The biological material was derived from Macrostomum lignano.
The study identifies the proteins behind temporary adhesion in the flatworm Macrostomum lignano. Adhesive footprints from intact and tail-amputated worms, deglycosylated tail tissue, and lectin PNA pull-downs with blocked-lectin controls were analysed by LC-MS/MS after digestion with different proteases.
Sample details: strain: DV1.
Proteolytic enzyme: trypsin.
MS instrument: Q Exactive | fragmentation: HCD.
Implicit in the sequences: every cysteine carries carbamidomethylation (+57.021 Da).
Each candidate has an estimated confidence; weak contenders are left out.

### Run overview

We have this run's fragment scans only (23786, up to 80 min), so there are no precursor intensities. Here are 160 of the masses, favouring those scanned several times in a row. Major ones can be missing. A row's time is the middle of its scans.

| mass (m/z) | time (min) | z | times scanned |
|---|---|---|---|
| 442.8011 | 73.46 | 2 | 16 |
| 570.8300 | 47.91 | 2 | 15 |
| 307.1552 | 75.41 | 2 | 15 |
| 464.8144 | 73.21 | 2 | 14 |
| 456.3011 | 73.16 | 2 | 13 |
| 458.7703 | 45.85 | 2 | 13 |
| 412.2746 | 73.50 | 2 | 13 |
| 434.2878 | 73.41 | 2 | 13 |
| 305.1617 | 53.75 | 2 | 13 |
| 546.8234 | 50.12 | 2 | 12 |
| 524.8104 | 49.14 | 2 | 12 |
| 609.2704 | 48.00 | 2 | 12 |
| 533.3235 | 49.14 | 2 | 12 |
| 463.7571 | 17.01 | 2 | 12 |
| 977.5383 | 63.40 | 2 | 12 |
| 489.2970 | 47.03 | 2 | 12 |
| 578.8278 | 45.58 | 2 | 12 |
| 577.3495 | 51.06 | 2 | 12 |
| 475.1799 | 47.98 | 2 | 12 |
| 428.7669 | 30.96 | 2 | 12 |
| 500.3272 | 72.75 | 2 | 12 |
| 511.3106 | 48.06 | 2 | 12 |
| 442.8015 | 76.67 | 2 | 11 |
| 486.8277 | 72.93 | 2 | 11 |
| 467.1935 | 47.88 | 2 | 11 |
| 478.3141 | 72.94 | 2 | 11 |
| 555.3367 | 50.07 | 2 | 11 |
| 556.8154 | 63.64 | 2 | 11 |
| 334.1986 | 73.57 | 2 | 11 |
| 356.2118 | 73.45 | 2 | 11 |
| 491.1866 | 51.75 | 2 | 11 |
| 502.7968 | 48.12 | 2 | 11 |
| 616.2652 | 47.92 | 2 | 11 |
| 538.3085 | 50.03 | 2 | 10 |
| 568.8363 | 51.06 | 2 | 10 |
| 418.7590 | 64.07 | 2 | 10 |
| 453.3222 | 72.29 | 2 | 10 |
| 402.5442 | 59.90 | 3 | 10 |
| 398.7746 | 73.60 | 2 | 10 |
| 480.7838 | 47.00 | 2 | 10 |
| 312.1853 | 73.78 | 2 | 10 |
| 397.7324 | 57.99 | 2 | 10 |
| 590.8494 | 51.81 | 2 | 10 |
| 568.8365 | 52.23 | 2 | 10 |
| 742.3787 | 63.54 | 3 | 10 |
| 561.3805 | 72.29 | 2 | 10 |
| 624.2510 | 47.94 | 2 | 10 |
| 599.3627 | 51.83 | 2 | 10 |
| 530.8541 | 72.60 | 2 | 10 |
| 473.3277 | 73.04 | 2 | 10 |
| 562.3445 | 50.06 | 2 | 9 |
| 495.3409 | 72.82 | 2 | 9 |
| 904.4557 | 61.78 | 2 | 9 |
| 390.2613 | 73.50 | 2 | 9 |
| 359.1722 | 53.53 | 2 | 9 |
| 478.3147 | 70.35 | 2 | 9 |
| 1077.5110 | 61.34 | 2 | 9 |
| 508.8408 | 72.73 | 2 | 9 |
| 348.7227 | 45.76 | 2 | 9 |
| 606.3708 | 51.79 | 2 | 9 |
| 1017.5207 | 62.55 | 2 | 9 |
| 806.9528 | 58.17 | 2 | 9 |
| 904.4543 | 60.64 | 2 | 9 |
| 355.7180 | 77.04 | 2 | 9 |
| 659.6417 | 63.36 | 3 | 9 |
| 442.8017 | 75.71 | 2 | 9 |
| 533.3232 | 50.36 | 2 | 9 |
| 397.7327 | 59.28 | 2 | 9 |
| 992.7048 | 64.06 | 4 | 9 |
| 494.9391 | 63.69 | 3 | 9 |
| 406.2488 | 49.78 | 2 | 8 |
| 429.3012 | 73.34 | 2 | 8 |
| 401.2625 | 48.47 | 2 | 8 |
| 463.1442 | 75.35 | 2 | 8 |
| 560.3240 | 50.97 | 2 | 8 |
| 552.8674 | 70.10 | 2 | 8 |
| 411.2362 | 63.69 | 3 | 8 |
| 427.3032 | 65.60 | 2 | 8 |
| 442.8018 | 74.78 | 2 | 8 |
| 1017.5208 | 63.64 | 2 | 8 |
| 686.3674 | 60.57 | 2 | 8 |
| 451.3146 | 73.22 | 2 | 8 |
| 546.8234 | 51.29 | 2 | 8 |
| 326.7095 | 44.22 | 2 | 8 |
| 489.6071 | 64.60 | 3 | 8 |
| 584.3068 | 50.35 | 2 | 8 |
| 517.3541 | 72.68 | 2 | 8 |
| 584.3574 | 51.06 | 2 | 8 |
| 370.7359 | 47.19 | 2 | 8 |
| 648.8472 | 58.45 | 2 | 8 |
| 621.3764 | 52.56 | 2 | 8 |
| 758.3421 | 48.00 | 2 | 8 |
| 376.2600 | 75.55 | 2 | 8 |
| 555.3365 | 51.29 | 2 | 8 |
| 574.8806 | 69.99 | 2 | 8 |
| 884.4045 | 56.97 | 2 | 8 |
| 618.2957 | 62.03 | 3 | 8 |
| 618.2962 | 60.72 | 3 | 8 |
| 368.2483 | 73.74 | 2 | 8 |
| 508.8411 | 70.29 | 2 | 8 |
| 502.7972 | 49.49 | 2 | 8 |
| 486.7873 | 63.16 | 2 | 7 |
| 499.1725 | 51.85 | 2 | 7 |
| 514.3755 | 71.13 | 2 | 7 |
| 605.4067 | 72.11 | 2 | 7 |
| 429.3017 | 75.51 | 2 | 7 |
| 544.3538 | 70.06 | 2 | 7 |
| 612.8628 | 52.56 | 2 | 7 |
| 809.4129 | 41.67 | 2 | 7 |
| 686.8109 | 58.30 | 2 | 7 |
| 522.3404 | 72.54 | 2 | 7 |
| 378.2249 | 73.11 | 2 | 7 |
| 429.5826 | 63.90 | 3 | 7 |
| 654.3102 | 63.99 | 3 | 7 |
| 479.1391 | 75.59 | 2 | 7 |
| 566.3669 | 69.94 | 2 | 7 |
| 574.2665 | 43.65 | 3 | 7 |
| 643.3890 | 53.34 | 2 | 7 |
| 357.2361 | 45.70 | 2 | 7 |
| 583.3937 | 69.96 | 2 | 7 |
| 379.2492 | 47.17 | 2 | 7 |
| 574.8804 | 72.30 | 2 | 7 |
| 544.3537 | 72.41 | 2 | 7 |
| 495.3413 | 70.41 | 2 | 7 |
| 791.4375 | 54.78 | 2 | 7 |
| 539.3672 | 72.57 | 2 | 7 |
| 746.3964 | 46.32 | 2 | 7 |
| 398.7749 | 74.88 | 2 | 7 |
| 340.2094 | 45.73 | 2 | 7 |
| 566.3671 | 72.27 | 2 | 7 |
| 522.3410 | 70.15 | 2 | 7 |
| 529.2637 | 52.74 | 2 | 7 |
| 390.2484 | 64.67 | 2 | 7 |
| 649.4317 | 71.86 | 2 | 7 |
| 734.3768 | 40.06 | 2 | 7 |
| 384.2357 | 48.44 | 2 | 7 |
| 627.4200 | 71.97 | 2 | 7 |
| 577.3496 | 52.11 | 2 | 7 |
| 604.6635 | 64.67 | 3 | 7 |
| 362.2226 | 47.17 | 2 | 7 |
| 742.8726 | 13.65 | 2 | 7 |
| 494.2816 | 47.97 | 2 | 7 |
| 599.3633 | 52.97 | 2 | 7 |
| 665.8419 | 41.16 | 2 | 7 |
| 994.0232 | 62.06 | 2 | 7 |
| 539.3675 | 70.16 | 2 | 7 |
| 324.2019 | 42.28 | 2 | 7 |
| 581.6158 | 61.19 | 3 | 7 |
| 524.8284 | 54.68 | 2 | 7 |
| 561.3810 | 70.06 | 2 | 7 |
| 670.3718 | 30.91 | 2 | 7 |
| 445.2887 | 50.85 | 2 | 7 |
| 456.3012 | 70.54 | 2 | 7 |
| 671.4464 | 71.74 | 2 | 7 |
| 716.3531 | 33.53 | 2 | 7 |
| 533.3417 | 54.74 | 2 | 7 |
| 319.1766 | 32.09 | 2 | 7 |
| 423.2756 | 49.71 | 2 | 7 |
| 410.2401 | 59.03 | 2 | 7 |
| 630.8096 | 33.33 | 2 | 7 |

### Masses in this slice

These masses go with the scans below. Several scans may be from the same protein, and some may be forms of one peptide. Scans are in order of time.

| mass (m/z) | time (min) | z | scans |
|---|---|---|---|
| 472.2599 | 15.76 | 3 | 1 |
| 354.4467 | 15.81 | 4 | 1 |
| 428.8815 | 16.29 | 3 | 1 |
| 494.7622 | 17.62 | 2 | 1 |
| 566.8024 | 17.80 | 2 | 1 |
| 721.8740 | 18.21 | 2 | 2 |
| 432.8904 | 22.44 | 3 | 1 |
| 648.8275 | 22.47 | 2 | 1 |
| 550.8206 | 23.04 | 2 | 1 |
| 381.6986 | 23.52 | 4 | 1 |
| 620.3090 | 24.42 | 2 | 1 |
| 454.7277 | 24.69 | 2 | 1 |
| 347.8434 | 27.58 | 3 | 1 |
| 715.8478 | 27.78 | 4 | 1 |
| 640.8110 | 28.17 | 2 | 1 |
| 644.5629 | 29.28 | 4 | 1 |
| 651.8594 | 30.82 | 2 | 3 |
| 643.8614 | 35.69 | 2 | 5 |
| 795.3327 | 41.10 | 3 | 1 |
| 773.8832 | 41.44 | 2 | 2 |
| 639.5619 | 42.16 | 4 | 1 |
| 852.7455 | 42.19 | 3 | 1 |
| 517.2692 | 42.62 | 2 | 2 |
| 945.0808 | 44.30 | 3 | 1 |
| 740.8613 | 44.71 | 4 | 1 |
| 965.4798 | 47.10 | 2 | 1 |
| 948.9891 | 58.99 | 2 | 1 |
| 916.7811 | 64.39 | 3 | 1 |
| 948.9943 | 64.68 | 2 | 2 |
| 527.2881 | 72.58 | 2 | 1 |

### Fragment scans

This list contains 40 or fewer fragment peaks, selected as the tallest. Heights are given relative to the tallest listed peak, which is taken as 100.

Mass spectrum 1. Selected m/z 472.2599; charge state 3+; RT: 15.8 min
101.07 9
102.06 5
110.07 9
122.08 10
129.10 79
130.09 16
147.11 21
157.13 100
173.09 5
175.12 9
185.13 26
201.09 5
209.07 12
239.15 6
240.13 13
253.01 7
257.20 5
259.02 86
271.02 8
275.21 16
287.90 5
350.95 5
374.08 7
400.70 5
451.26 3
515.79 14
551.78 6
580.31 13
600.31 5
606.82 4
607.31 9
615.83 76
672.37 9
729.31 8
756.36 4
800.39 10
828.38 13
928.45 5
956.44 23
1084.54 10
Peak identities: 147.11 y(1) +K | 275.21 y(2) +K | 451.26 y(7)^2 | 515.79 y(8)^2 +E | 580.31 y(9)^2 +E | 615.83 y(10)^2 +A | 672.37 y(11)^2 +L | 185.13 b(2) +AL | 129.10 y(1)-18 | 130.09 y(1)-17 | 257.20 y(2)-18 | 606.82 y(10)-18^2 | 607.31 y(10)-17^2 | 157.13 a(2) | 173.09 internal AE-28 | 201.09 internal AE | 101.07 Q immonium | 102.06 E immonium
ID: ALAEERENVQKK
ID confidence: firm

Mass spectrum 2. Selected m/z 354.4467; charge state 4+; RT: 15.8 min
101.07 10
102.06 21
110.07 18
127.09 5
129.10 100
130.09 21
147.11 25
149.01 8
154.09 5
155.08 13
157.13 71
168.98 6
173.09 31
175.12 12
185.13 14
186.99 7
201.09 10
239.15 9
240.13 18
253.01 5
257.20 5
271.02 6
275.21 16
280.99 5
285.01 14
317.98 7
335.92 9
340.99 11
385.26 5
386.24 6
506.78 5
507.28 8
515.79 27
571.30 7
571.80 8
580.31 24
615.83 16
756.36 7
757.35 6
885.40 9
The same neutral mass as scan 1, in a different charge state and at about the same time. Recurring here: scan 1's b(2), y(1), y(2), y(8)^2, y(9)^2 and y(10)^2.
Peak identities: 147.11 y(1) +K | 275.21 y(2) +K | 515.79 y(8)^2 | 580.31 y(9)^2 +E | 615.83 y(10)^2 +A | 185.13 b(2) +AL | 129.10 y(1)-18 | 130.09 y(1)-17 | 257.20 y(2)-18 | 385.26 y(3)-18 | 386.24 y(3)-17 | 506.78 y(8)-18^2 | 507.28 y(8)-17^2 | 571.30 y(9)-18^2 | 571.80 y(9)-17^2 | 157.13 a(2) | 173.09 internal AE-28 | 201.09 internal AE | 101.07 Q immonium | 102.06 E immonium
ID: ALAEERENVQKK
ID confidence: good

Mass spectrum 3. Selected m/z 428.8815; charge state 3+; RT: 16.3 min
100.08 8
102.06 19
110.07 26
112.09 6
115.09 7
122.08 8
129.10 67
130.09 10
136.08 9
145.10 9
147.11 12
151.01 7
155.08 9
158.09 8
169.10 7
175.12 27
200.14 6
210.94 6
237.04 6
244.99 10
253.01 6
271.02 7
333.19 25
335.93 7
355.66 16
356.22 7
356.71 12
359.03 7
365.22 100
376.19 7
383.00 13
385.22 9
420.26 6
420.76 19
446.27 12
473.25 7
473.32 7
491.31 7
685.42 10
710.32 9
Peak identities: 175.12 y(1) +R | 333.19 y(3) +SA | 446.27 y(4) +I | 710.32 b(6) | 355.66 b(6)^2 | 158.09 y(1)-17 | 102.06 E immonium | 110.07 H immonium | 112.09 R-17 immonium
ID: HRATEDEISAR
ID confidence: good

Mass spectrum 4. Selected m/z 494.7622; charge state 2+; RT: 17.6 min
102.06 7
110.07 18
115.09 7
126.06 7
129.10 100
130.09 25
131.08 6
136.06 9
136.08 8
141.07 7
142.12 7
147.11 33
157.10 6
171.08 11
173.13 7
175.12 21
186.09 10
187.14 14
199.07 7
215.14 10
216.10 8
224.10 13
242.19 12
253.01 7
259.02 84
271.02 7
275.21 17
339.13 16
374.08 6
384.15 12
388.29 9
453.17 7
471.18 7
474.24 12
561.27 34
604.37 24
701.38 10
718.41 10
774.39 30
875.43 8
Peak identities: 175.12 y(1) +R | 474.24 y(6) | 561.27 y(7) +S | 774.39 y(10) +GGV | 875.43 y(11) +T | 215.14 b(2) +LT | 187.14 a(2)
ID: LTGGVSGGAGGR
ID confidence: good

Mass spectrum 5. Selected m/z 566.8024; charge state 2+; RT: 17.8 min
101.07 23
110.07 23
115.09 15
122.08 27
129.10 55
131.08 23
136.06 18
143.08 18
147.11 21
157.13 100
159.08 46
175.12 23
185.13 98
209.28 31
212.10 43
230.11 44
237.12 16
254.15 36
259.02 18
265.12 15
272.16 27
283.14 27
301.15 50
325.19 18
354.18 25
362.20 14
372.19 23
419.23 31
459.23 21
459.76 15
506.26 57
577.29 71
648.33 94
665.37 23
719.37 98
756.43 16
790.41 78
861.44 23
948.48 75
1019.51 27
Peak identities: 147.11 y(1) +K | 362.20 y(4) +GSA | 419.23 y(5) +G | 506.26 y(6) +S | 577.29 y(7) +A | 648.33 y(8) +A | 719.37 y(9) +A | 790.41 y(10) +A | 861.44 y(11) +A | 948.48 y(12) +S | 1019.51 y(13) +A | 185.13 b(2) +IA | 272.16 b(3) +S | 129.10 y(1)-18 | 254.15 b(3)-18 | 325.19 b(4)-18 | 157.13 a(2) | 115.09 internal AA-28 | 131.08 internal AS-28 | 143.08 internal AA | 159.08 internal AS | 212.10 internal ASA-18 | 230.11 internal ASA | 301.15 internal ASAA
ID: IASAAAAASGGSAK
ID confidence: firm

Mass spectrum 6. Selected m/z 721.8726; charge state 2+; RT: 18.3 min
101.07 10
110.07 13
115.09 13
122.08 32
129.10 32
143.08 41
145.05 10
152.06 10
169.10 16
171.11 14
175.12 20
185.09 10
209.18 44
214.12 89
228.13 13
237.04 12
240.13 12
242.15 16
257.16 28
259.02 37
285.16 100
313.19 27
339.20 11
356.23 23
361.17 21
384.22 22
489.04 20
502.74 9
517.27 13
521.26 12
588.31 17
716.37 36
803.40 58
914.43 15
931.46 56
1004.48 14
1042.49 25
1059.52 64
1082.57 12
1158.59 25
Peak identities: 361.17 y(4) | 517.27 y(5) +R | 588.31 y(6) +A | 716.37 y(8) +GA | 803.40 y(9) +S | 931.46 y(10) +Q | 1059.52 y(11) +Q | 1158.59 y(12) +V | 143.08 b(2) +AA | 214.12 b(3) +A | 285.16 b(4) +A | 384.22 b(5) +V | 1082.57 b(12) | 914.43 y(10)-17 | 1042.49 y(11)-17 | 521.26 y(11)-18^2 | 115.09 a(2) | 257.16 a(4) | 356.23 a(5) | 171.11 internal AV | 228.13 internal VQ | 242.15 internal AAV | 313.19 internal AAAV | 101.07 Q immonium
ID: AAAAVQQSGAARPTGS
ID confidence: firm

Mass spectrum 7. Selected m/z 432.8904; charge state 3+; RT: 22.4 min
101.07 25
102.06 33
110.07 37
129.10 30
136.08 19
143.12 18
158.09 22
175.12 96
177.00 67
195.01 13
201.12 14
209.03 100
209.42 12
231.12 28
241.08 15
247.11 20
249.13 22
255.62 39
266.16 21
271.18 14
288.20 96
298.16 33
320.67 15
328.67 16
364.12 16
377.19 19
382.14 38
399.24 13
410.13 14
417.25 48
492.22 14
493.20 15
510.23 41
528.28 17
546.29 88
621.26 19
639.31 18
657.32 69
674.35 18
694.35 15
Peak identities: 175.12 y(1) +R | 288.20 y(2) +I | 417.25 y(3) +E | 546.29 y(4) +E | 674.35 y(5) +Q | 266.16 b(2) +KH | 510.23 b(4) +ED | 255.62 b(4)^2 | 158.09 y(1)-17 | 271.18 y(2)-17 | 399.24 y(3)-18 | 528.28 y(4)-18 | 657.32 y(5)-17 | 328.67 y(5)-18^2 | 249.13 b(2)-17 | 377.19 b(3)-18 | 492.22 b(4)-18 | 493.20 b(4)-17 | 247.11 b(4)-17^2 | 364.12 internal HED-18 | 382.14 internal HED | 101.07 Q immonium | 102.06 E immonium | 110.07 H immonium
ID: KHEDLQEEIR
ID confidence: firm

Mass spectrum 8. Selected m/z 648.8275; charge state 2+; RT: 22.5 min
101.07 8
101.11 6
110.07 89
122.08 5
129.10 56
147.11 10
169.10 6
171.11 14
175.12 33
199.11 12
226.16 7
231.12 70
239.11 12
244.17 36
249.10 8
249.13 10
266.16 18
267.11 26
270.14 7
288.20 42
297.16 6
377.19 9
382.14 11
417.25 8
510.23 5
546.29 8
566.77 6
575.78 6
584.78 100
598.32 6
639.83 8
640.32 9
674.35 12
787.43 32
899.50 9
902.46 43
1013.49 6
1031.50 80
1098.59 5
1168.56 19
Same neutral mass as scan 7, at another charge and at about the same time. Recurring here: that scan's b(2), b(4), y(1), y(2), y(3), y(4) and y(5).
Peak identities: 175.12 y(1) +R | 288.20 y(2) +I | 417.25 y(3) +E | 546.29 y(4) +E | 674.35 y(5) +Q | 787.43 y(6) +L | 902.46 y(7) +D | 1031.50 y(8) +E | 1168.56 y(9) +H | 584.78 y(9)^2 | 266.16 b(2) +KH | 510.23 b(4) +ED | 1013.49 y(8)-18 | 575.78 y(9)-18^2 | 249.13 b(2)-17 | 377.19 b(3)-18 | 101.11 a(1) | 639.83 precursor-18^2 | 640.32 precursor-17^2 | 239.11 internal HE-28 | 249.10 internal HE-18 | 267.11 internal HE | 382.14 internal HED | 101.07 Q immonium | 110.07 H immonium
ID: KHEDLQEEIR
ID confidence: good

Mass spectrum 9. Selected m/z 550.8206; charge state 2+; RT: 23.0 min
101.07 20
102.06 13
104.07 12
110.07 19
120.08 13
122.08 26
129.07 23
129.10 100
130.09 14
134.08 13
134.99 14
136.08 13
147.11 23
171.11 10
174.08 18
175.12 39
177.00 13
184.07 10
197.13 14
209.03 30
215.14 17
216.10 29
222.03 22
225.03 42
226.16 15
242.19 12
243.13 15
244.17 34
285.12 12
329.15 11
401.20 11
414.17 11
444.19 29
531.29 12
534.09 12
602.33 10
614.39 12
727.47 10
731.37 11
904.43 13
Peak identities: 147.11 y(1) +K | 244.17 y(2) +P | 614.39 y(5) +ELK | 727.47 y(6) +I | 216.10 b(2) +TN | 129.10 y(1)-18 | 130.09 y(1)-17 | 226.16 y(2)-18 | 285.12 b(3)-18 | 102.06 E immonium
ID: TNSAIELKPK
ID confidence: firm

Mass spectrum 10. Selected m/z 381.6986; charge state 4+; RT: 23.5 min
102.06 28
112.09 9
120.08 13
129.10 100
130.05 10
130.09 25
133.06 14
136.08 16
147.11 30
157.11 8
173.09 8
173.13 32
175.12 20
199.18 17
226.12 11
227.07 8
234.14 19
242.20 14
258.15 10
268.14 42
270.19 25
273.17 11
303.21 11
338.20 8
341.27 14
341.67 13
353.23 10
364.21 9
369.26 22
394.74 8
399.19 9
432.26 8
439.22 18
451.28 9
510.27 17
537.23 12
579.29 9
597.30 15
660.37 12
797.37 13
Peak identities: 147.11 y(1) +K | 439.22 y(3) +YE | 341.67 y(5)^2 +DK | 797.37 y(6) +D | 399.19 y(6)^2 | 129.10 y(1)-18 | 130.09 y(1)-17 | 258.15 y(2)-18 | 268.14 b(2)-17 | 510.27 b(4)-17 | 597.30 b(5)-17 | 102.06 E immonium | 112.09 R-17 immonium | 136.08 Y immonium
ID: QRLESIDDKYEK
ID confidence: good

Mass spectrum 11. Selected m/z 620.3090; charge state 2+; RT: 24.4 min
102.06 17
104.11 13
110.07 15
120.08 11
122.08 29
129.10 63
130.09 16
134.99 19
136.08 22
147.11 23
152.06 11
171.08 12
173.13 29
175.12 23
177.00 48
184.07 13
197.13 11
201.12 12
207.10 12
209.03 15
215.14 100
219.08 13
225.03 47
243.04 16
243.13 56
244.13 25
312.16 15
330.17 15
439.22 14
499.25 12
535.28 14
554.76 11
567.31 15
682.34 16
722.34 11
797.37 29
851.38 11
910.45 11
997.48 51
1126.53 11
Compared with scan 10, the neutral mass is about 284.16 Da lighter. Recurring here: that scan's y(1), y(3) and y(6).
Peak identities: 147.11 y(1) +K | 439.22 y(3) +YE | 567.31 y(4) +K | 682.34 y(5) +D | 797.37 y(6) +D | 910.45 y(7) +I | 997.48 y(8) +S | 499.25 y(8)^2 | 1126.53 y(9) +E | 243.13 b(2) +LE | 330.17 b(3) +S | 129.10 y(1)-18 | 130.09 y(1)-17 | 554.76 y(9)-18^2 | 312.16 b(3)-18 | 215.14 a(2) | 173.13 internal SI-28 | 201.12 internal SI | 244.13 internal DK | 102.06 E immonium | 136.08 Y immonium
ID: LESIDDKYEK
ID confidence: firm

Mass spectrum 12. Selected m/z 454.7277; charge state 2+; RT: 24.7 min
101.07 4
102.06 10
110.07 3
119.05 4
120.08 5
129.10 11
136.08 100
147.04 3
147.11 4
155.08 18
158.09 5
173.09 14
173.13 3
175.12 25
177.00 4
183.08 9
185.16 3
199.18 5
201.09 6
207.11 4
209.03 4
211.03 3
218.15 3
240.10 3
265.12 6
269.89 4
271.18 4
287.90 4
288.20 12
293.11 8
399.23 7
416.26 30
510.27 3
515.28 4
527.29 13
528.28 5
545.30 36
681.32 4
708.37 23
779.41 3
Peak identities: 175.12 y(1) +R | 288.20 y(2) +L | 416.26 y(3) +Q | 545.30 y(4) +E | 708.37 y(5) +Y | 779.41 y(6) +A | 201.09 b(2) +EA | 158.09 y(1)-17 | 271.18 y(2)-17 | 399.23 y(3)-17 | 527.29 y(4)-18 | 528.28 y(4)-17 | 183.08 b(2)-18 | 102.06 a(1) | 173.09 a(2) | 265.12 internal YE-28 | 293.11 internal YE | 101.07 Q immonium | 136.08 Y immonium
ID: EAYEQLR
ID confidence: firm

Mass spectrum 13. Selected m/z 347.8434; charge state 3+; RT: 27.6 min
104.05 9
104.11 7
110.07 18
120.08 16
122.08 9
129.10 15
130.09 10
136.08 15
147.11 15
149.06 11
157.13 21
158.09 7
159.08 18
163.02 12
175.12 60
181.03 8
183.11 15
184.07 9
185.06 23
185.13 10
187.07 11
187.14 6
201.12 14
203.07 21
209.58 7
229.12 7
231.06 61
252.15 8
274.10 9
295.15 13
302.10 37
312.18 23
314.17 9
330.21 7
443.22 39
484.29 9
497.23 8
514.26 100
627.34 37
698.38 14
Peak identities: 175.12 y(1) +R | 312.18 y(2) +H | 443.22 y(3) +M | 514.26 y(4) +A | 627.34 y(5) +L | 314.17 y(5)^2 | 698.38 y(6) +A | 229.12 b(2) +LD | 158.09 y(1)-17 | 295.15 y(2)-17 | 497.23 y(4)-17 | 201.12 a(2) | 157.13 internal AL-28 | 159.08 internal DA-28 | 185.13 internal AL | 187.07 internal DA | 203.07 internal DD-28 | 231.06 internal DD | 302.10 internal DDA | 104.05 M immonium | 110.07 H immonium
ID: LDDALAMHR
ID confidence: firm

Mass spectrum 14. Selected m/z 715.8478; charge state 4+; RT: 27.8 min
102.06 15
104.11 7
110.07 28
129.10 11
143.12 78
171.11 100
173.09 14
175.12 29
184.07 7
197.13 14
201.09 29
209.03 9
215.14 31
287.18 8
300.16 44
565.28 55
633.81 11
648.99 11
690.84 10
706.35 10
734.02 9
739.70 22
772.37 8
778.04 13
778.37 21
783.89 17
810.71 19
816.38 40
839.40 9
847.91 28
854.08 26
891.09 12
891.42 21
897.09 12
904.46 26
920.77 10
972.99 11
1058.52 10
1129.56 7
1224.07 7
Peak identities: 175.12 y(1) +R | 287.18 y(4)^2 +IRE | 1129.56 y(9) | 565.28 y(9)^2 | 633.81 y(10)^2 +H | 783.89 y(13)^2 +SVN | 847.91 y(14)^2 +Q | 904.46 y(15)^2 +L | 972.99 y(16)^2 +H | 648.99 y(16)^3 | 1058.52 y(18)^2 +GN | 739.70 y(19)^3 +T | 778.04 y(20)^3 +D | 1224.07 y(21)^2 +D | 816.38 y(21)^3 | 854.08 y(22)^3 +I | 897.09 y(23)^3 +E | 920.77 y(24)^3 +A | 171.11 b(2) +VA | 300.16 b(3) +E | 839.40 y(14)-17^2 | 143.12 a(2) | 173.09 internal AE-28 | 201.09 internal AE | 102.06 E immonium | 110.07 H immonium | 778.37 y(20)^3 isotope
ID: VAEIDDTGNHLQSVNHPNSEEIRER isolated at M+1
ID confidence: firm

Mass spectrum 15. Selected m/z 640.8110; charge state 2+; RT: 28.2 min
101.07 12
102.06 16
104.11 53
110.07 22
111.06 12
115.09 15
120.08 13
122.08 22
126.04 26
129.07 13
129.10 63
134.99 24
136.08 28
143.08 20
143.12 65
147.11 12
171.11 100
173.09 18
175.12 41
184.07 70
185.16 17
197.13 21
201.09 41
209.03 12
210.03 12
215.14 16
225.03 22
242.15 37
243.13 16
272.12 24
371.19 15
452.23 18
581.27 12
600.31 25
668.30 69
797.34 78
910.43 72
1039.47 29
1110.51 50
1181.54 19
Peak identities: 175.12 y(1) +R | 452.23 y(3) +NY | 581.27 y(4) +E | 668.30 y(5) +S | 797.34 y(6) +E | 910.43 y(7) +L | 1039.47 y(8) +E | 1110.51 y(9) +A | 1181.54 y(10) +A | 171.11 b(2) +VA | 242.15 b(3) +A | 371.19 b(4) +E | 143.12 a(2) | 115.09 internal AA-28 | 143.08 internal AA | 173.09 internal AE-28 | 201.09 internal AE | 215.14 internal EL-28 | 243.13 internal EL | 272.12 internal AAE | 102.06 E immonium | 136.08 Y immonium
ID: VAAELESENYR
ID confidence: firm

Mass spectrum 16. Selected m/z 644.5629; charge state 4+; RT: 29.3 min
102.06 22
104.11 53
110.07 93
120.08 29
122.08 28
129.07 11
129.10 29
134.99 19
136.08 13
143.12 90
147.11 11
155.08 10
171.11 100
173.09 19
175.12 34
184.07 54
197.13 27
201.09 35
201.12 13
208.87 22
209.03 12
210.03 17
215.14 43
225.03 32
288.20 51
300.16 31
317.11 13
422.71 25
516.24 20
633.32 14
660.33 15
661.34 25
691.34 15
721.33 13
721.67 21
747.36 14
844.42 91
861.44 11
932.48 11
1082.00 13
Peak identities: 175.12 y(1) +R | 288.20 y(2) +I | 633.32 y(5) +SEE | 747.36 y(6) +N | 844.42 y(7) +P | 422.71 y(7)^2 | 721.33 y(19)^3 | 171.11 b(2) +VA | 300.16 b(3) +E | 143.12 a(2) | 173.09 internal AE-28 | 201.09 internal AE | 102.06 E immonium | 110.07 H immonium | 721.67 y(19)^3 isotope
ID: VAEIDDTGNHLQSVNHPNSEEIR isolated at M+1
ID confidence: good

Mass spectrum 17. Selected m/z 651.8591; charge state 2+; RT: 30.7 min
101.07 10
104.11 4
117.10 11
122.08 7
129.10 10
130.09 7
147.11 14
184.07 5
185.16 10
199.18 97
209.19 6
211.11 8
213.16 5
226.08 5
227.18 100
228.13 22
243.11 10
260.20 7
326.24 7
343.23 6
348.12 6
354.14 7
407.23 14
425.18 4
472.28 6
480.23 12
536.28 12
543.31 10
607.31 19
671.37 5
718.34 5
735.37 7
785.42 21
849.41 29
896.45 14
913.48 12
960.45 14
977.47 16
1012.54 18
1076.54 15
Peak identities: 147.11 y(1) +K | 260.20 y(2) +I | 407.23 y(3) +M(ox) | 536.28 y(4) +E | 607.31 y(5) +A | 735.37 y(6) +Q | 849.41 y(7) +N | 977.47 y(8) +Q | 1076.54 y(9) +V | 227.18 b(2) +LL | 326.24 b(3) +V | 129.10 y(1)-18 | 130.09 y(1)-17 | 343.23 y(3)-64 | 472.28 y(4)-64 | 543.31 y(5)-64 | 671.37 y(6)-64 | 718.34 y(6)-17 | 785.42 y(7)-64 | 913.48 y(8)-64 | 960.45 y(8)-17 | 480.23 y(8)-18^2 | 1012.54 y(9)-64 | 199.18 a(2) | 185.16 internal LV-28 | 213.16 internal LV | 228.13 internal VQ | 243.11 internal QN | 348.12 internal AEM(ox) | 101.07 Q immonium
ID: LLVQNQAEM(ox)IK
ID confidence: firm

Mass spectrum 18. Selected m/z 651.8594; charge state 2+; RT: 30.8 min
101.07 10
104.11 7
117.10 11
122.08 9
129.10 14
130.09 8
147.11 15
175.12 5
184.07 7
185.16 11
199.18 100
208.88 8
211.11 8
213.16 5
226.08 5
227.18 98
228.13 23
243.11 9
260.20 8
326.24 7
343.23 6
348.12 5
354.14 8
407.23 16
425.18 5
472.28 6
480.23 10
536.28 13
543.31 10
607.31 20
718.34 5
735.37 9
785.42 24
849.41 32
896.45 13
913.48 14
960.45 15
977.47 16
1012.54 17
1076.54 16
Same precursor as scan 17 and at about the same time. Recurring here: that scan's y(2), y(3), y(4), y(5), y(6), y(7), y(8) and y(9).
Peak identities: 147.11 y(1) +K | 260.20 y(2) +I | 407.23 y(3) +M(ox) | 536.28 y(4) +E | 607.31 y(5) +A | 735.37 y(6) +Q | 849.41 y(7) +N | 977.47 y(8) +Q | 1076.54 y(9) +V | 227.18 b(2) +LL | 326.24 b(3) +V | 129.10 y(1)-18 | 130.09 y(1)-17 | 343.23 y(3)-64 | 472.28 y(4)-64 | 543.31 y(5)-64 | 718.34 y(6)-17 | 785.42 y(7)-64 | 913.48 y(8)-64 | 960.45 y(8)-17 | 480.23 y(8)-18^2 | 1012.54 y(9)-64 | 199.18 a(2) | 185.16 internal LV-28 | 213.16 internal LV | 228.13 internal VQ | 243.11 internal QN | 348.12 internal AEM(ox) | 101.07 Q immonium
ID: LLVQNQAEM(ox)IK
ID confidence: firm

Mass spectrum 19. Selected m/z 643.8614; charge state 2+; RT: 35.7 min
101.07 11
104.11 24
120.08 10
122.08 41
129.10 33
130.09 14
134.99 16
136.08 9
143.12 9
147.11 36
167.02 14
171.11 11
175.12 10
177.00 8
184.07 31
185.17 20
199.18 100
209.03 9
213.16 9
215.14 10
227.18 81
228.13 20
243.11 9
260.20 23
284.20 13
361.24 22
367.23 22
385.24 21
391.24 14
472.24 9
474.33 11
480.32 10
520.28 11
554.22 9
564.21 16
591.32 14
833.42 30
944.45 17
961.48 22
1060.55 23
Relative to scan 17, this peptide measures about 16.00 Da lighter. Shared peaks include scan 17's b(2), y(1) and y(2). Moved by the same mass: scan 17's y(3) to 391.24, y(4) to 520.28, y(5) to 591.32, y(7) to 833.42, y(8) to 961.48.
Peak identities: 147.11 y(1) +K | 260.20 y(2) +I | 391.24 y(3) +M | 520.28 y(4) +E | 591.32 y(5) +A | 833.42 y(7) +NQ | 961.48 y(8) +Q | 1060.55 y(9) +V | 227.18 b(2) +LL | 129.10 y(1)-18 | 130.09 y(1)-17 | 944.45 y(8)-17 | 472.24 y(8)-18^2 | 199.18 a(2) | 185.17 internal LV-28 | 213.16 internal LV | 228.13 internal VQ | 243.11 internal QN | 101.07 Q immonium
ID: LLVQNQAEMIK
ID confidence: firm

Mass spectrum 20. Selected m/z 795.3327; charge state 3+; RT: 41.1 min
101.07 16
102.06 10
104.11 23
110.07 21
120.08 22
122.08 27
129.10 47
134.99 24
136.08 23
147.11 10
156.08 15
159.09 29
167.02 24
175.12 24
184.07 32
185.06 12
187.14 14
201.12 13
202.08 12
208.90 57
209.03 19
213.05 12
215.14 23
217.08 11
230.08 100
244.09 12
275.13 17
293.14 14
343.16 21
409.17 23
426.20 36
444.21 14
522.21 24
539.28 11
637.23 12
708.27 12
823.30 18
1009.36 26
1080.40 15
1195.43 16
Peak identities: 156.08 y(1) +H | 293.14 y(2) +H | 522.21 y(5) +GGD | 637.23 y(6) +D | 708.27 y(7) +A | 823.30 y(8) +D | 1009.36 y(10) +GE | 1080.40 y(11) +A | 1195.43 y(12) +D | 230.08 b(2) +DN | 343.16 b(3) +L | 444.21 b(4) +T | 275.13 y(2)-18 | 213.05 b(2)-17 | 426.20 b(4)-18 | 539.28 b(5)-18 | 202.08 a(2) | 187.14 internal LT-28 | 215.14 internal LT | 217.08 internal SE | 244.09 internal QD | 101.07 Q immonium | 102.06 E immonium | 110.07 H immonium | 159.09 W immonium
ID: DNLTLWTSEQDAGEDADGGDHH isolated at M+1
ID confidence: firm

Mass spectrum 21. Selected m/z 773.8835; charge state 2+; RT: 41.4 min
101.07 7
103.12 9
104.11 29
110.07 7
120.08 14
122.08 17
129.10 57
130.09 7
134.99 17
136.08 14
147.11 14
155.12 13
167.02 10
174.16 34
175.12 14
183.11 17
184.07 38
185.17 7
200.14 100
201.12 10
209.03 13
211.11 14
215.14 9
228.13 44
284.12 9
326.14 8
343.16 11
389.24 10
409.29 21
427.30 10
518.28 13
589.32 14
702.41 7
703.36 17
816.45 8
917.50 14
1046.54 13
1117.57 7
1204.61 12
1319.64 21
Peak identities: 147.11 y(1) +K | 389.24 y(3) +LE | 518.28 y(4) +E | 589.32 y(5) +A | 702.41 y(6) +L | 816.45 y(7) +N | 917.50 y(8) +T | 1046.54 y(9) +E | 1117.57 y(10) +A | 1204.61 y(11) +S | 1319.64 y(12) +D | 228.13 b(2) +NL | 343.16 b(3) +D | 129.10 y(1)-18 | 130.09 y(1)-17 | 211.11 b(2)-17 | 326.14 b(3)-17 | 200.14 a(2)
ID: NLDSAETNLAELEK
ID confidence: firm

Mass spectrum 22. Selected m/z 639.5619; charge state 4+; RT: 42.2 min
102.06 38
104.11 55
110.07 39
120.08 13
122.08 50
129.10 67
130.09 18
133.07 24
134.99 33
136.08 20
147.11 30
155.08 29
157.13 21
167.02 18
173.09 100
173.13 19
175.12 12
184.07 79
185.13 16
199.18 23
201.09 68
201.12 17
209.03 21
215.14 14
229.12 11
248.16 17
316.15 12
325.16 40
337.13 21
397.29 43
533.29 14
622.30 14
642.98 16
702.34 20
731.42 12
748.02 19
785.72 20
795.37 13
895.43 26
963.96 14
Peak identities: 147.11 y(1) +K | 248.16 y(2) +T | 533.29 y(5) +SPT | 702.34 y(13)^2 | 795.37 y(15)^2 +AD | 895.43 y(17)^2 +SL | 963.96 y(18)^2 +H | 642.98 y(18)^3 | 748.02 y(21)^3 +DSL | 785.72 y(22)^3 +I | 201.09 b(2) +AE | 129.10 y(1)-18 | 130.09 y(1)-17 | 316.15 y(6)-17^2 | 173.09 a(2) | 102.06 E immonium | 110.07 H immonium
ID: AEIDSLHSLADGLNEADRDSPTTK
ID confidence: good

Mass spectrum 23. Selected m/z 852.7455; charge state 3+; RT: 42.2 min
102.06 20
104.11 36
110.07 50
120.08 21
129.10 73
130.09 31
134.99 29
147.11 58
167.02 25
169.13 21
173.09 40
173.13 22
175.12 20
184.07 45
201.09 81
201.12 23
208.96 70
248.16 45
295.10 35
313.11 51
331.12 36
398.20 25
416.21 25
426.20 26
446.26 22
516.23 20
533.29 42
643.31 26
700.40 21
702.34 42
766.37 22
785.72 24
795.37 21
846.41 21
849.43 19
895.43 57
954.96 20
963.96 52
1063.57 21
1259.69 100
Peak identities: 147.11 y(1) +K | 248.16 y(2) +T | 446.26 y(4) +PT | 533.29 y(5) +S | 702.34 y(13)^2 | 795.37 y(15)^2 +AD | 895.43 y(17)^2 +SL | 963.96 y(18)^2 +H | 785.72 y(22)^3 | 201.09 b(2) +AE | 516.23 b(5) +IDS | 766.37 b(7) +LH | 129.10 y(1)-18 | 130.09 y(1)-17 | 954.96 y(18)-18^2 | 173.09 a(2) | 846.41 precursor-18^3 | 173.13 internal SL-28 | 201.12 internal SL | 102.06 E immonium | 110.07 H immonium
ID: AEIDSLHSLADGLNEADRDSPTTK isolated at M+1
ID confidence: good

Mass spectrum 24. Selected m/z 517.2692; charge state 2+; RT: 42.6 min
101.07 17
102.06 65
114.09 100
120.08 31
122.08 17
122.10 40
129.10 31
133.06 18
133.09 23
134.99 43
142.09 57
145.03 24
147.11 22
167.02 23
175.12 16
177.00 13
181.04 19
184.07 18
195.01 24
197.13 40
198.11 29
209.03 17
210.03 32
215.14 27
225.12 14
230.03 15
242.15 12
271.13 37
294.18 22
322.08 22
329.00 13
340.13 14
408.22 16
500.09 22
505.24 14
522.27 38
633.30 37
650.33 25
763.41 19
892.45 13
Peak identities: 147.11 y(1) +K | 294.18 y(2) +F | 408.22 y(3) +N | 522.27 y(4) +N | 650.33 y(5) +Q | 763.41 y(6) +L | 892.45 y(7) +E | 142.09 b(1) +(ac)-V | 271.13 b(2) +E | 129.10 y(1)-18 | 505.24 y(4)-17 | 633.30 y(5)-17 | 114.09 a(1) | 101.07 Q immonium | 102.06 E immonium | 120.08 F immonium
ID: (ac)-VELQNNFK
ID confidence: firm

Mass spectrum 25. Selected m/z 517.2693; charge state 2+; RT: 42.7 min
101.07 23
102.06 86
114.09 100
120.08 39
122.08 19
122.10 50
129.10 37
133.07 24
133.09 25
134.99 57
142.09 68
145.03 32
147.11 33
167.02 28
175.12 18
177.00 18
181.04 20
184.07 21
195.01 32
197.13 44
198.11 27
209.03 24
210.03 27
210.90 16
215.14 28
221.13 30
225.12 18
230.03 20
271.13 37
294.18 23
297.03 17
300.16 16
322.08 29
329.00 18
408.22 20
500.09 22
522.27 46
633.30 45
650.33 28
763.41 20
The same precursor as scan 24 and at about the same time. Shared peaks include scan 24's b(1), b(2), y(1), y(2), y(3), y(4), y(5) and y(6).
Peak identities: 147.11 y(1) +K | 294.18 y(2) +F | 408.22 y(3) +N | 522.27 y(4) +N | 650.33 y(5) +Q | 763.41 y(6) +L | 142.09 b(1) +(ac)-V | 271.13 b(2) +E | 129.10 y(1)-18 | 633.30 y(5)-17 | 114.09 a(1) | 101.07 Q immonium | 102.06 E immonium | 120.08 F immonium
ID: (ac)-VELQNNFK
ID confidence: firm

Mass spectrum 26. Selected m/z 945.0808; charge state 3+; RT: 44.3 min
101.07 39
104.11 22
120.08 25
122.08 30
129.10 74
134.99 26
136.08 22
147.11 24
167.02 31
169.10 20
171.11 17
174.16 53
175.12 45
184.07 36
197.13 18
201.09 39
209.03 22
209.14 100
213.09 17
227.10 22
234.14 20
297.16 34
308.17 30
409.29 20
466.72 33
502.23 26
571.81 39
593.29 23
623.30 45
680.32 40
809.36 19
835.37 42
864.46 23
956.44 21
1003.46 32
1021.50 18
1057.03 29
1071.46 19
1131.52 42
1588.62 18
Peak identities: 147.11 y(1) +K | 234.14 y(2) +S | 593.29 y(6) | 680.32 y(7) +S | 809.36 y(8) +E | 956.44 y(9) +F | 1071.46 y(10) +D | 1588.62 y(15) | 171.11 b(2) +GI | 308.17 b(3) +H | 623.30 b(5) +WE | 835.37 b(7) +PD | 466.72 b(8)^2 +P | 1003.46 b(9) +A | 502.23 b(9)^2 | 1131.52 b(10) +Q | 129.10 y(1)-18 | 297.16 internal PAQ | 101.07 Q immonium | 120.08 F immonium
ID: GIHWEPDPAQITDGEDDFESGNSTSK isolated at M+1
ID confidence: firm

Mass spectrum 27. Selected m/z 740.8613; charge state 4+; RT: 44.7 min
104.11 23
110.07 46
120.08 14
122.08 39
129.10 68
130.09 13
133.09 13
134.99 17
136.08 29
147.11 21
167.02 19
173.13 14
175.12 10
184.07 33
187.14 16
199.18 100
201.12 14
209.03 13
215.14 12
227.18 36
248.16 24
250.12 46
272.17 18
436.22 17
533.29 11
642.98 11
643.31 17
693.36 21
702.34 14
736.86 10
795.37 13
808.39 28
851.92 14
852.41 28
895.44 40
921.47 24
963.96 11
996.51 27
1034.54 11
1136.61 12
Relative to scan 22, this peptide measures about 405.20 Da heavier. The peaks in common include scan 22's y(1), y(2), y(5), y(13)^2, y(15)^2, y(17)^2, y(18)^2 and y(18)^3.
Peak identities: 147.11 y(1) +K | 248.16 y(2) +T | 533.29 y(5) +SPT | 702.34 y(13)^2 | 795.37 y(15)^2 +AD | 851.92 y(16)^2 +L | 895.44 y(17)^2 +S | 963.96 y(18)^2 +H | 642.98 y(18)^3 | 852.41 y(24)^3 | 129.10 y(1)-18 | 130.09 y(1)-17 | 250.12 a(2) | 110.07 H immonium | 136.08 Y immonium | 643.31 y(18)^3 isotope
ID: NYKAEIDSLHSLADGLNEADRDSPTTK
ID confidence: good

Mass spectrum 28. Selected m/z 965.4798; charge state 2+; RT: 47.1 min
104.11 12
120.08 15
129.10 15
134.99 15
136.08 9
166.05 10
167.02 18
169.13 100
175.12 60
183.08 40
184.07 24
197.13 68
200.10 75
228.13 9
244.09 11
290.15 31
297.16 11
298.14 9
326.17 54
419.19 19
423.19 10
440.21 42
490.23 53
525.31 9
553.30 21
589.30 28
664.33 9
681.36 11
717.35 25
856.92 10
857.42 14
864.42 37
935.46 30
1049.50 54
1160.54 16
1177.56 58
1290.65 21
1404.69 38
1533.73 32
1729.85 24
Peak identities: 175.12 y(1) +R | 290.15 y(2) +D | 419.19 y(3) +E | 490.23 y(4) +A | 589.30 y(5) +V | 717.35 y(6) +Q | 864.42 y(7) +F | 935.46 y(8) +A | 1049.50 y(9) +N | 1177.56 y(10) +Q | 1290.65 y(11) +L | 1404.69 y(12) +N | 1533.73 y(13) +E | 1729.85 y(15) +PV | 200.10 b(2) +AQ | 297.16 b(3) +P | 1160.54 y(10)-17 | 856.92 y(15)-17^2 | 183.08 b(2)-17 | 169.13 internal PV-28 | 197.13 internal PV | 228.13 internal NL | 244.09 internal EN | 326.17 internal PVE | 440.21 internal PVEN | 553.30 internal PVENL | 681.36 internal PVENLQ | 120.08 F immonium | 857.42 y(15)-17^2 isotope
ID: AQPVENLQNAFQVAEDR isolated at M+1
ID confidence: firm

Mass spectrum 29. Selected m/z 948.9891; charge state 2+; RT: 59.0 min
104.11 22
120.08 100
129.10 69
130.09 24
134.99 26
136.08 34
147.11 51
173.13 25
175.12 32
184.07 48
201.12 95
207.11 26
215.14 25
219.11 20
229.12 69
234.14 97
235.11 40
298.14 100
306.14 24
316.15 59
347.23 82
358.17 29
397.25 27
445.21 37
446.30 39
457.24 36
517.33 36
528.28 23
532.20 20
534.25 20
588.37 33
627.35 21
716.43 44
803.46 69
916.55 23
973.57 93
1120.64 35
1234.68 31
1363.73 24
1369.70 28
Peak identities: 147.11 y(1) +K | 234.14 y(2) +S | 347.23 y(3) +I | 446.30 y(4) +V | 517.33 y(5) +A | 588.37 y(6) +A | 716.43 y(8) +GA | 803.46 y(9) +S | 916.55 y(10) +L | 973.57 y(11) +G | 1120.64 y(12) +F | 1234.68 y(13) +N | 1363.73 y(14) +E | 229.12 b(2) +DL | 316.15 b(3) +S | 534.25 b(5) +FA | 129.10 y(1)-18 | 130.09 y(1)-17 | 298.14 b(3)-18 | 445.21 b(4)-18 | 201.12 a(2) | 207.11 internal SF-28 | 219.11 internal FA | 235.11 internal SF | 306.14 internal SFA | 120.08 F immonium
ID: DLSFAENFGLSGAAAVISK
ID confidence: firm

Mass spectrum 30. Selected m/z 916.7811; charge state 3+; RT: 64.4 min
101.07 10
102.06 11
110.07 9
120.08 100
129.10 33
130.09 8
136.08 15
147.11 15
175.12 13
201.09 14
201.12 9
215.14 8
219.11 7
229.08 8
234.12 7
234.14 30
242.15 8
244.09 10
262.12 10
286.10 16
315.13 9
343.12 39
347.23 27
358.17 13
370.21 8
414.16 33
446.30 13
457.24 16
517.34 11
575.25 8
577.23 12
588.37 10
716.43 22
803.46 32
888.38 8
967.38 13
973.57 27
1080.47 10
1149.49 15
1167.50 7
Relative to scan 29, this peptide measures about 851.36 Da heavier. Recurring here: that scan's y(2), y(3), y(4), y(5), y(6), y(8), y(9) and y(11). Shifted by that mass: that scan's b(2) to 1080.47 (b(10) here), b(3) to 1167.50 (b(11) here).
Peak identities: 147.11 y(1) +K | 234.14 y(2) +S | 347.23 y(3) +I | 446.30 y(4) +V | 517.34 y(5) +A | 588.37 y(6) +A | 716.43 y(8) +GA | 803.46 y(9) +S | 973.57 y(11) +GL | 229.08 b(2) +(ac)-GE | 286.10 b(3) +G | 343.12 b(4) +G | 414.16 b(5) +A | 577.23 b(6) +Y | 967.38 b(9) +M(ox)KD | 1080.47 b(10) +L | 1167.50 b(11) +S | 888.38 b(16)^2 | 129.10 y(1)-18 | 130.09 y(1)-17 | 215.14 y(4)-17^2 | 1149.49 b(11)-18 | 575.25 b(11)-18^2 | 201.09 a(2) | 315.13 a(4) | 201.12 internal LS | 219.11 internal FA | 234.12 internal NF-28 | 242.15 internal AAV | 244.09 internal EN | 262.12 internal NF | 102.06 E immonium | 120.08 F immonium | 136.08 Y immonium
ID: (ac)-GEGGAYM(ox)KDLSFAENFGLSGAAAVISK
ID confidence: firm

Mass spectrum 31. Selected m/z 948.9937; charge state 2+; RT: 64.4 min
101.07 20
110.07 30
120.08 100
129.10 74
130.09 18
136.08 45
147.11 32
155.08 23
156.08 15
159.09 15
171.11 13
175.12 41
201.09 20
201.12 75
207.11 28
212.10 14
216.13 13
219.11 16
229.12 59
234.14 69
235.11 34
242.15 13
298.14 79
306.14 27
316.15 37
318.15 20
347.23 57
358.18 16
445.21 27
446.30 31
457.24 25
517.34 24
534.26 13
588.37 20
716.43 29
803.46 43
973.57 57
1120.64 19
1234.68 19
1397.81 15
The same precursor as scan 29, but 5 min later. The peaks in common include that scan's y(4), y(5), y(6), y(8), y(9), y(11), y(12) and y(13).
Peak identities: 147.11 y(1) +K | 234.14 y(2) +S | 347.23 y(3) +I | 446.30 y(4) +V | 517.34 y(5) +A | 588.37 y(6) +A | 716.43 y(8) +GA | 803.46 y(9) +S | 973.57 y(11) +GL | 1120.64 y(12) +F | 1234.68 y(13) +N | 229.12 b(2) +DL | 316.15 b(3) +S | 534.26 b(5) +FA | 129.10 y(1)-18 | 130.09 y(1)-17 | 216.13 y(2)-18 | 298.14 b(3)-18 | 445.21 b(4)-18 | 201.12 a(2) | 171.11 internal GL | 201.09 internal AE | 207.11 internal SF-28 | 219.11 internal FA | 235.11 internal SF | 242.15 internal AAV | 306.14 internal SFA | 120.08 F immonium
ID: DLSFAENFGLSGAAAVISK
ID confidence: firm

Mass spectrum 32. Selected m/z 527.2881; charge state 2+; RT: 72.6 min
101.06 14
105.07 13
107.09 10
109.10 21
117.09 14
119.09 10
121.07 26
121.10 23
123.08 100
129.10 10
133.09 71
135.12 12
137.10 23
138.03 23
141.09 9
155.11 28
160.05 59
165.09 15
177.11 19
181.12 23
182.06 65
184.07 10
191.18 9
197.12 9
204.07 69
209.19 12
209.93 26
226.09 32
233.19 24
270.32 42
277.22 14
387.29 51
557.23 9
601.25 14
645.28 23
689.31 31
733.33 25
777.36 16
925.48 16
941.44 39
Peak identities: none
ID: unidentified

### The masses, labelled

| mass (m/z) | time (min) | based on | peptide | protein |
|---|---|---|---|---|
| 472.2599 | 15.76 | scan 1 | ALAEERENVQKK | Spectrin beta chain (A0A267FG89) |
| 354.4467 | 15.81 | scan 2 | ALAEERENVQKK | Spectrin beta chain (A0A267FG89) |
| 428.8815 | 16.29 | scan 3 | HRATEDEISAR | Spectrin beta chain (A0A267FG89) |
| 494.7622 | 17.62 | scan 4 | LTGGVSGGAGGR | MI domain-containing protein (A0A1I8G5X0) |
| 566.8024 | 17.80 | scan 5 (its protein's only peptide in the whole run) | IASAAAAASGGSAK | Pyridoxal phosphate homeostasis protein (A0A1I8HVV2) (rests on one peptide) |
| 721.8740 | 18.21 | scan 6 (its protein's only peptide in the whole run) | AAAAVQQSGAARPTGS | Mitochondrial import inner membrane translocase subunit (A0A267FYI7) (rests on one peptide) |
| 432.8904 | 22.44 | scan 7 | KHEDLQEEIR | Spectrin beta chain (A0A267FG89) |
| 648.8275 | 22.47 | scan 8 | KHEDLQEEIR | Spectrin beta chain (A0A267FG89) |
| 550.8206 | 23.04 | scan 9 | TNSAIELKPK | MI domain-containing protein (A0A1I8G5X0) |
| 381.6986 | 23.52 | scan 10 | QRLESIDDKYEK | Spectrin beta chain (A0A267FG89) |
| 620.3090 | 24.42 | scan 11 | LESIDDKYEK | Spectrin beta chain (A0A267FG89) |
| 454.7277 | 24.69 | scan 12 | EAYEQLR | Spectrin beta chain (A0A267FG89) |
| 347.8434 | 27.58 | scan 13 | LDDALAMHR | Spectrin beta chain (A0A267FG89) |
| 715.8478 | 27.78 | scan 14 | VAEIDDTGNHLQSVNHPNSEEIRER isolated at M+1 | Spectrin beta chain (A0A267FG89) |
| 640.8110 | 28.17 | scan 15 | VAAELESENYR | Spectrin beta chain (A0A267FG89) |
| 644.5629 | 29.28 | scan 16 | VAEIDDTGNHLQSVNHPNSEEIR isolated at M+1 | Spectrin beta chain (A0A267FG89) |
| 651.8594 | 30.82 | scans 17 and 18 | LLVQNQAEM(ox)IK | ADP/ATP translocase (A0A267FYQ0) |
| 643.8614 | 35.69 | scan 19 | LLVQNQAEMIK | ADP/ATP translocase (A0A267FYQ0) |
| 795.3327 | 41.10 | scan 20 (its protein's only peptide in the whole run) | DNLTLWTSEQDAGEDADGGDHH isolated at M+1 | 14-3-3 domain-containing protein (A0A267FUW4) (rests on one peptide) |
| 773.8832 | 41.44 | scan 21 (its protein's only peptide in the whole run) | NLDSAETNLAELEK | Prefoldin subunit 3 (A0A267F8L0) (rests on one peptide) |
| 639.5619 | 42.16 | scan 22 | AEIDSLHSLADGLNEADRDSPTTK | Spectrin beta chain (A0A267FG89) |
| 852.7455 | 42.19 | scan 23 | AEIDSLHSLADGLNEADRDSPTTK isolated at M+1 | Spectrin beta chain (A0A267FG89) |
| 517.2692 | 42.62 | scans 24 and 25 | (ac)-VELQNNFK | Spectrin beta chain (A0A267FG89) |
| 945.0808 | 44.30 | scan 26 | GIHWEPDPAQITDGEDDFESGNSTSK isolated at M+1 | Spectrin beta chain (A0A267FG89) |
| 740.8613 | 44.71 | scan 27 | NYKAEIDSLHSLADGLNEADRDSPTTK | Spectrin beta chain (A0A267FG89) |
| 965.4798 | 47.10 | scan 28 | AQPVENLQNAFQVAEDR isolated at M+1 | Spectrin beta chain (A0A267FG89) |
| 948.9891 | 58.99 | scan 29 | DLSFAENFGLSGAAAVISK | ADP/ATP translocase (A0A267FYQ0) |
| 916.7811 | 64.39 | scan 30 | (ac)-GEGGAYM(ox)KDLSFAENFGLSGAAAVISK | ADP/ATP translocase (A0A267FYQ0) |
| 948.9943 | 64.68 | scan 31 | DLSFAENFGLSGAAAVISK | ADP/ATP translocase (A0A267FYQ0) |
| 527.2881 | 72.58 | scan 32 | unknown | - |

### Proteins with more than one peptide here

- Scans 1, 2, 3, 7, 8, 10, 11, 12, 13, 14, 15, 16, 22, 23, 24, 25, 26, 27 and 28: 15 peptides of Spectrin beta chain (BOX15_Mlig013263g1, A0A267FG89). These scans cover residues 2-35, 44-55, 227-243, 483-493, 622-628, 684-694, 789-837, 849-857 and 909-933 of its 2334 residues.
- Scans 4 and 9: 2 peptides of MI domain-containing protein (A0A1I8G5X0). These scans cover residues 474-483 and 1128-1139 of its 1591 residues.
- Scans 17, 18, 19, 29, 30 and 31: 3 peptides of ADP/ATP translocase (BOX15_Mlig015634g1, A0A267FYQ0). These scans cover residues 2-28 and 39-49 of its 312 residues.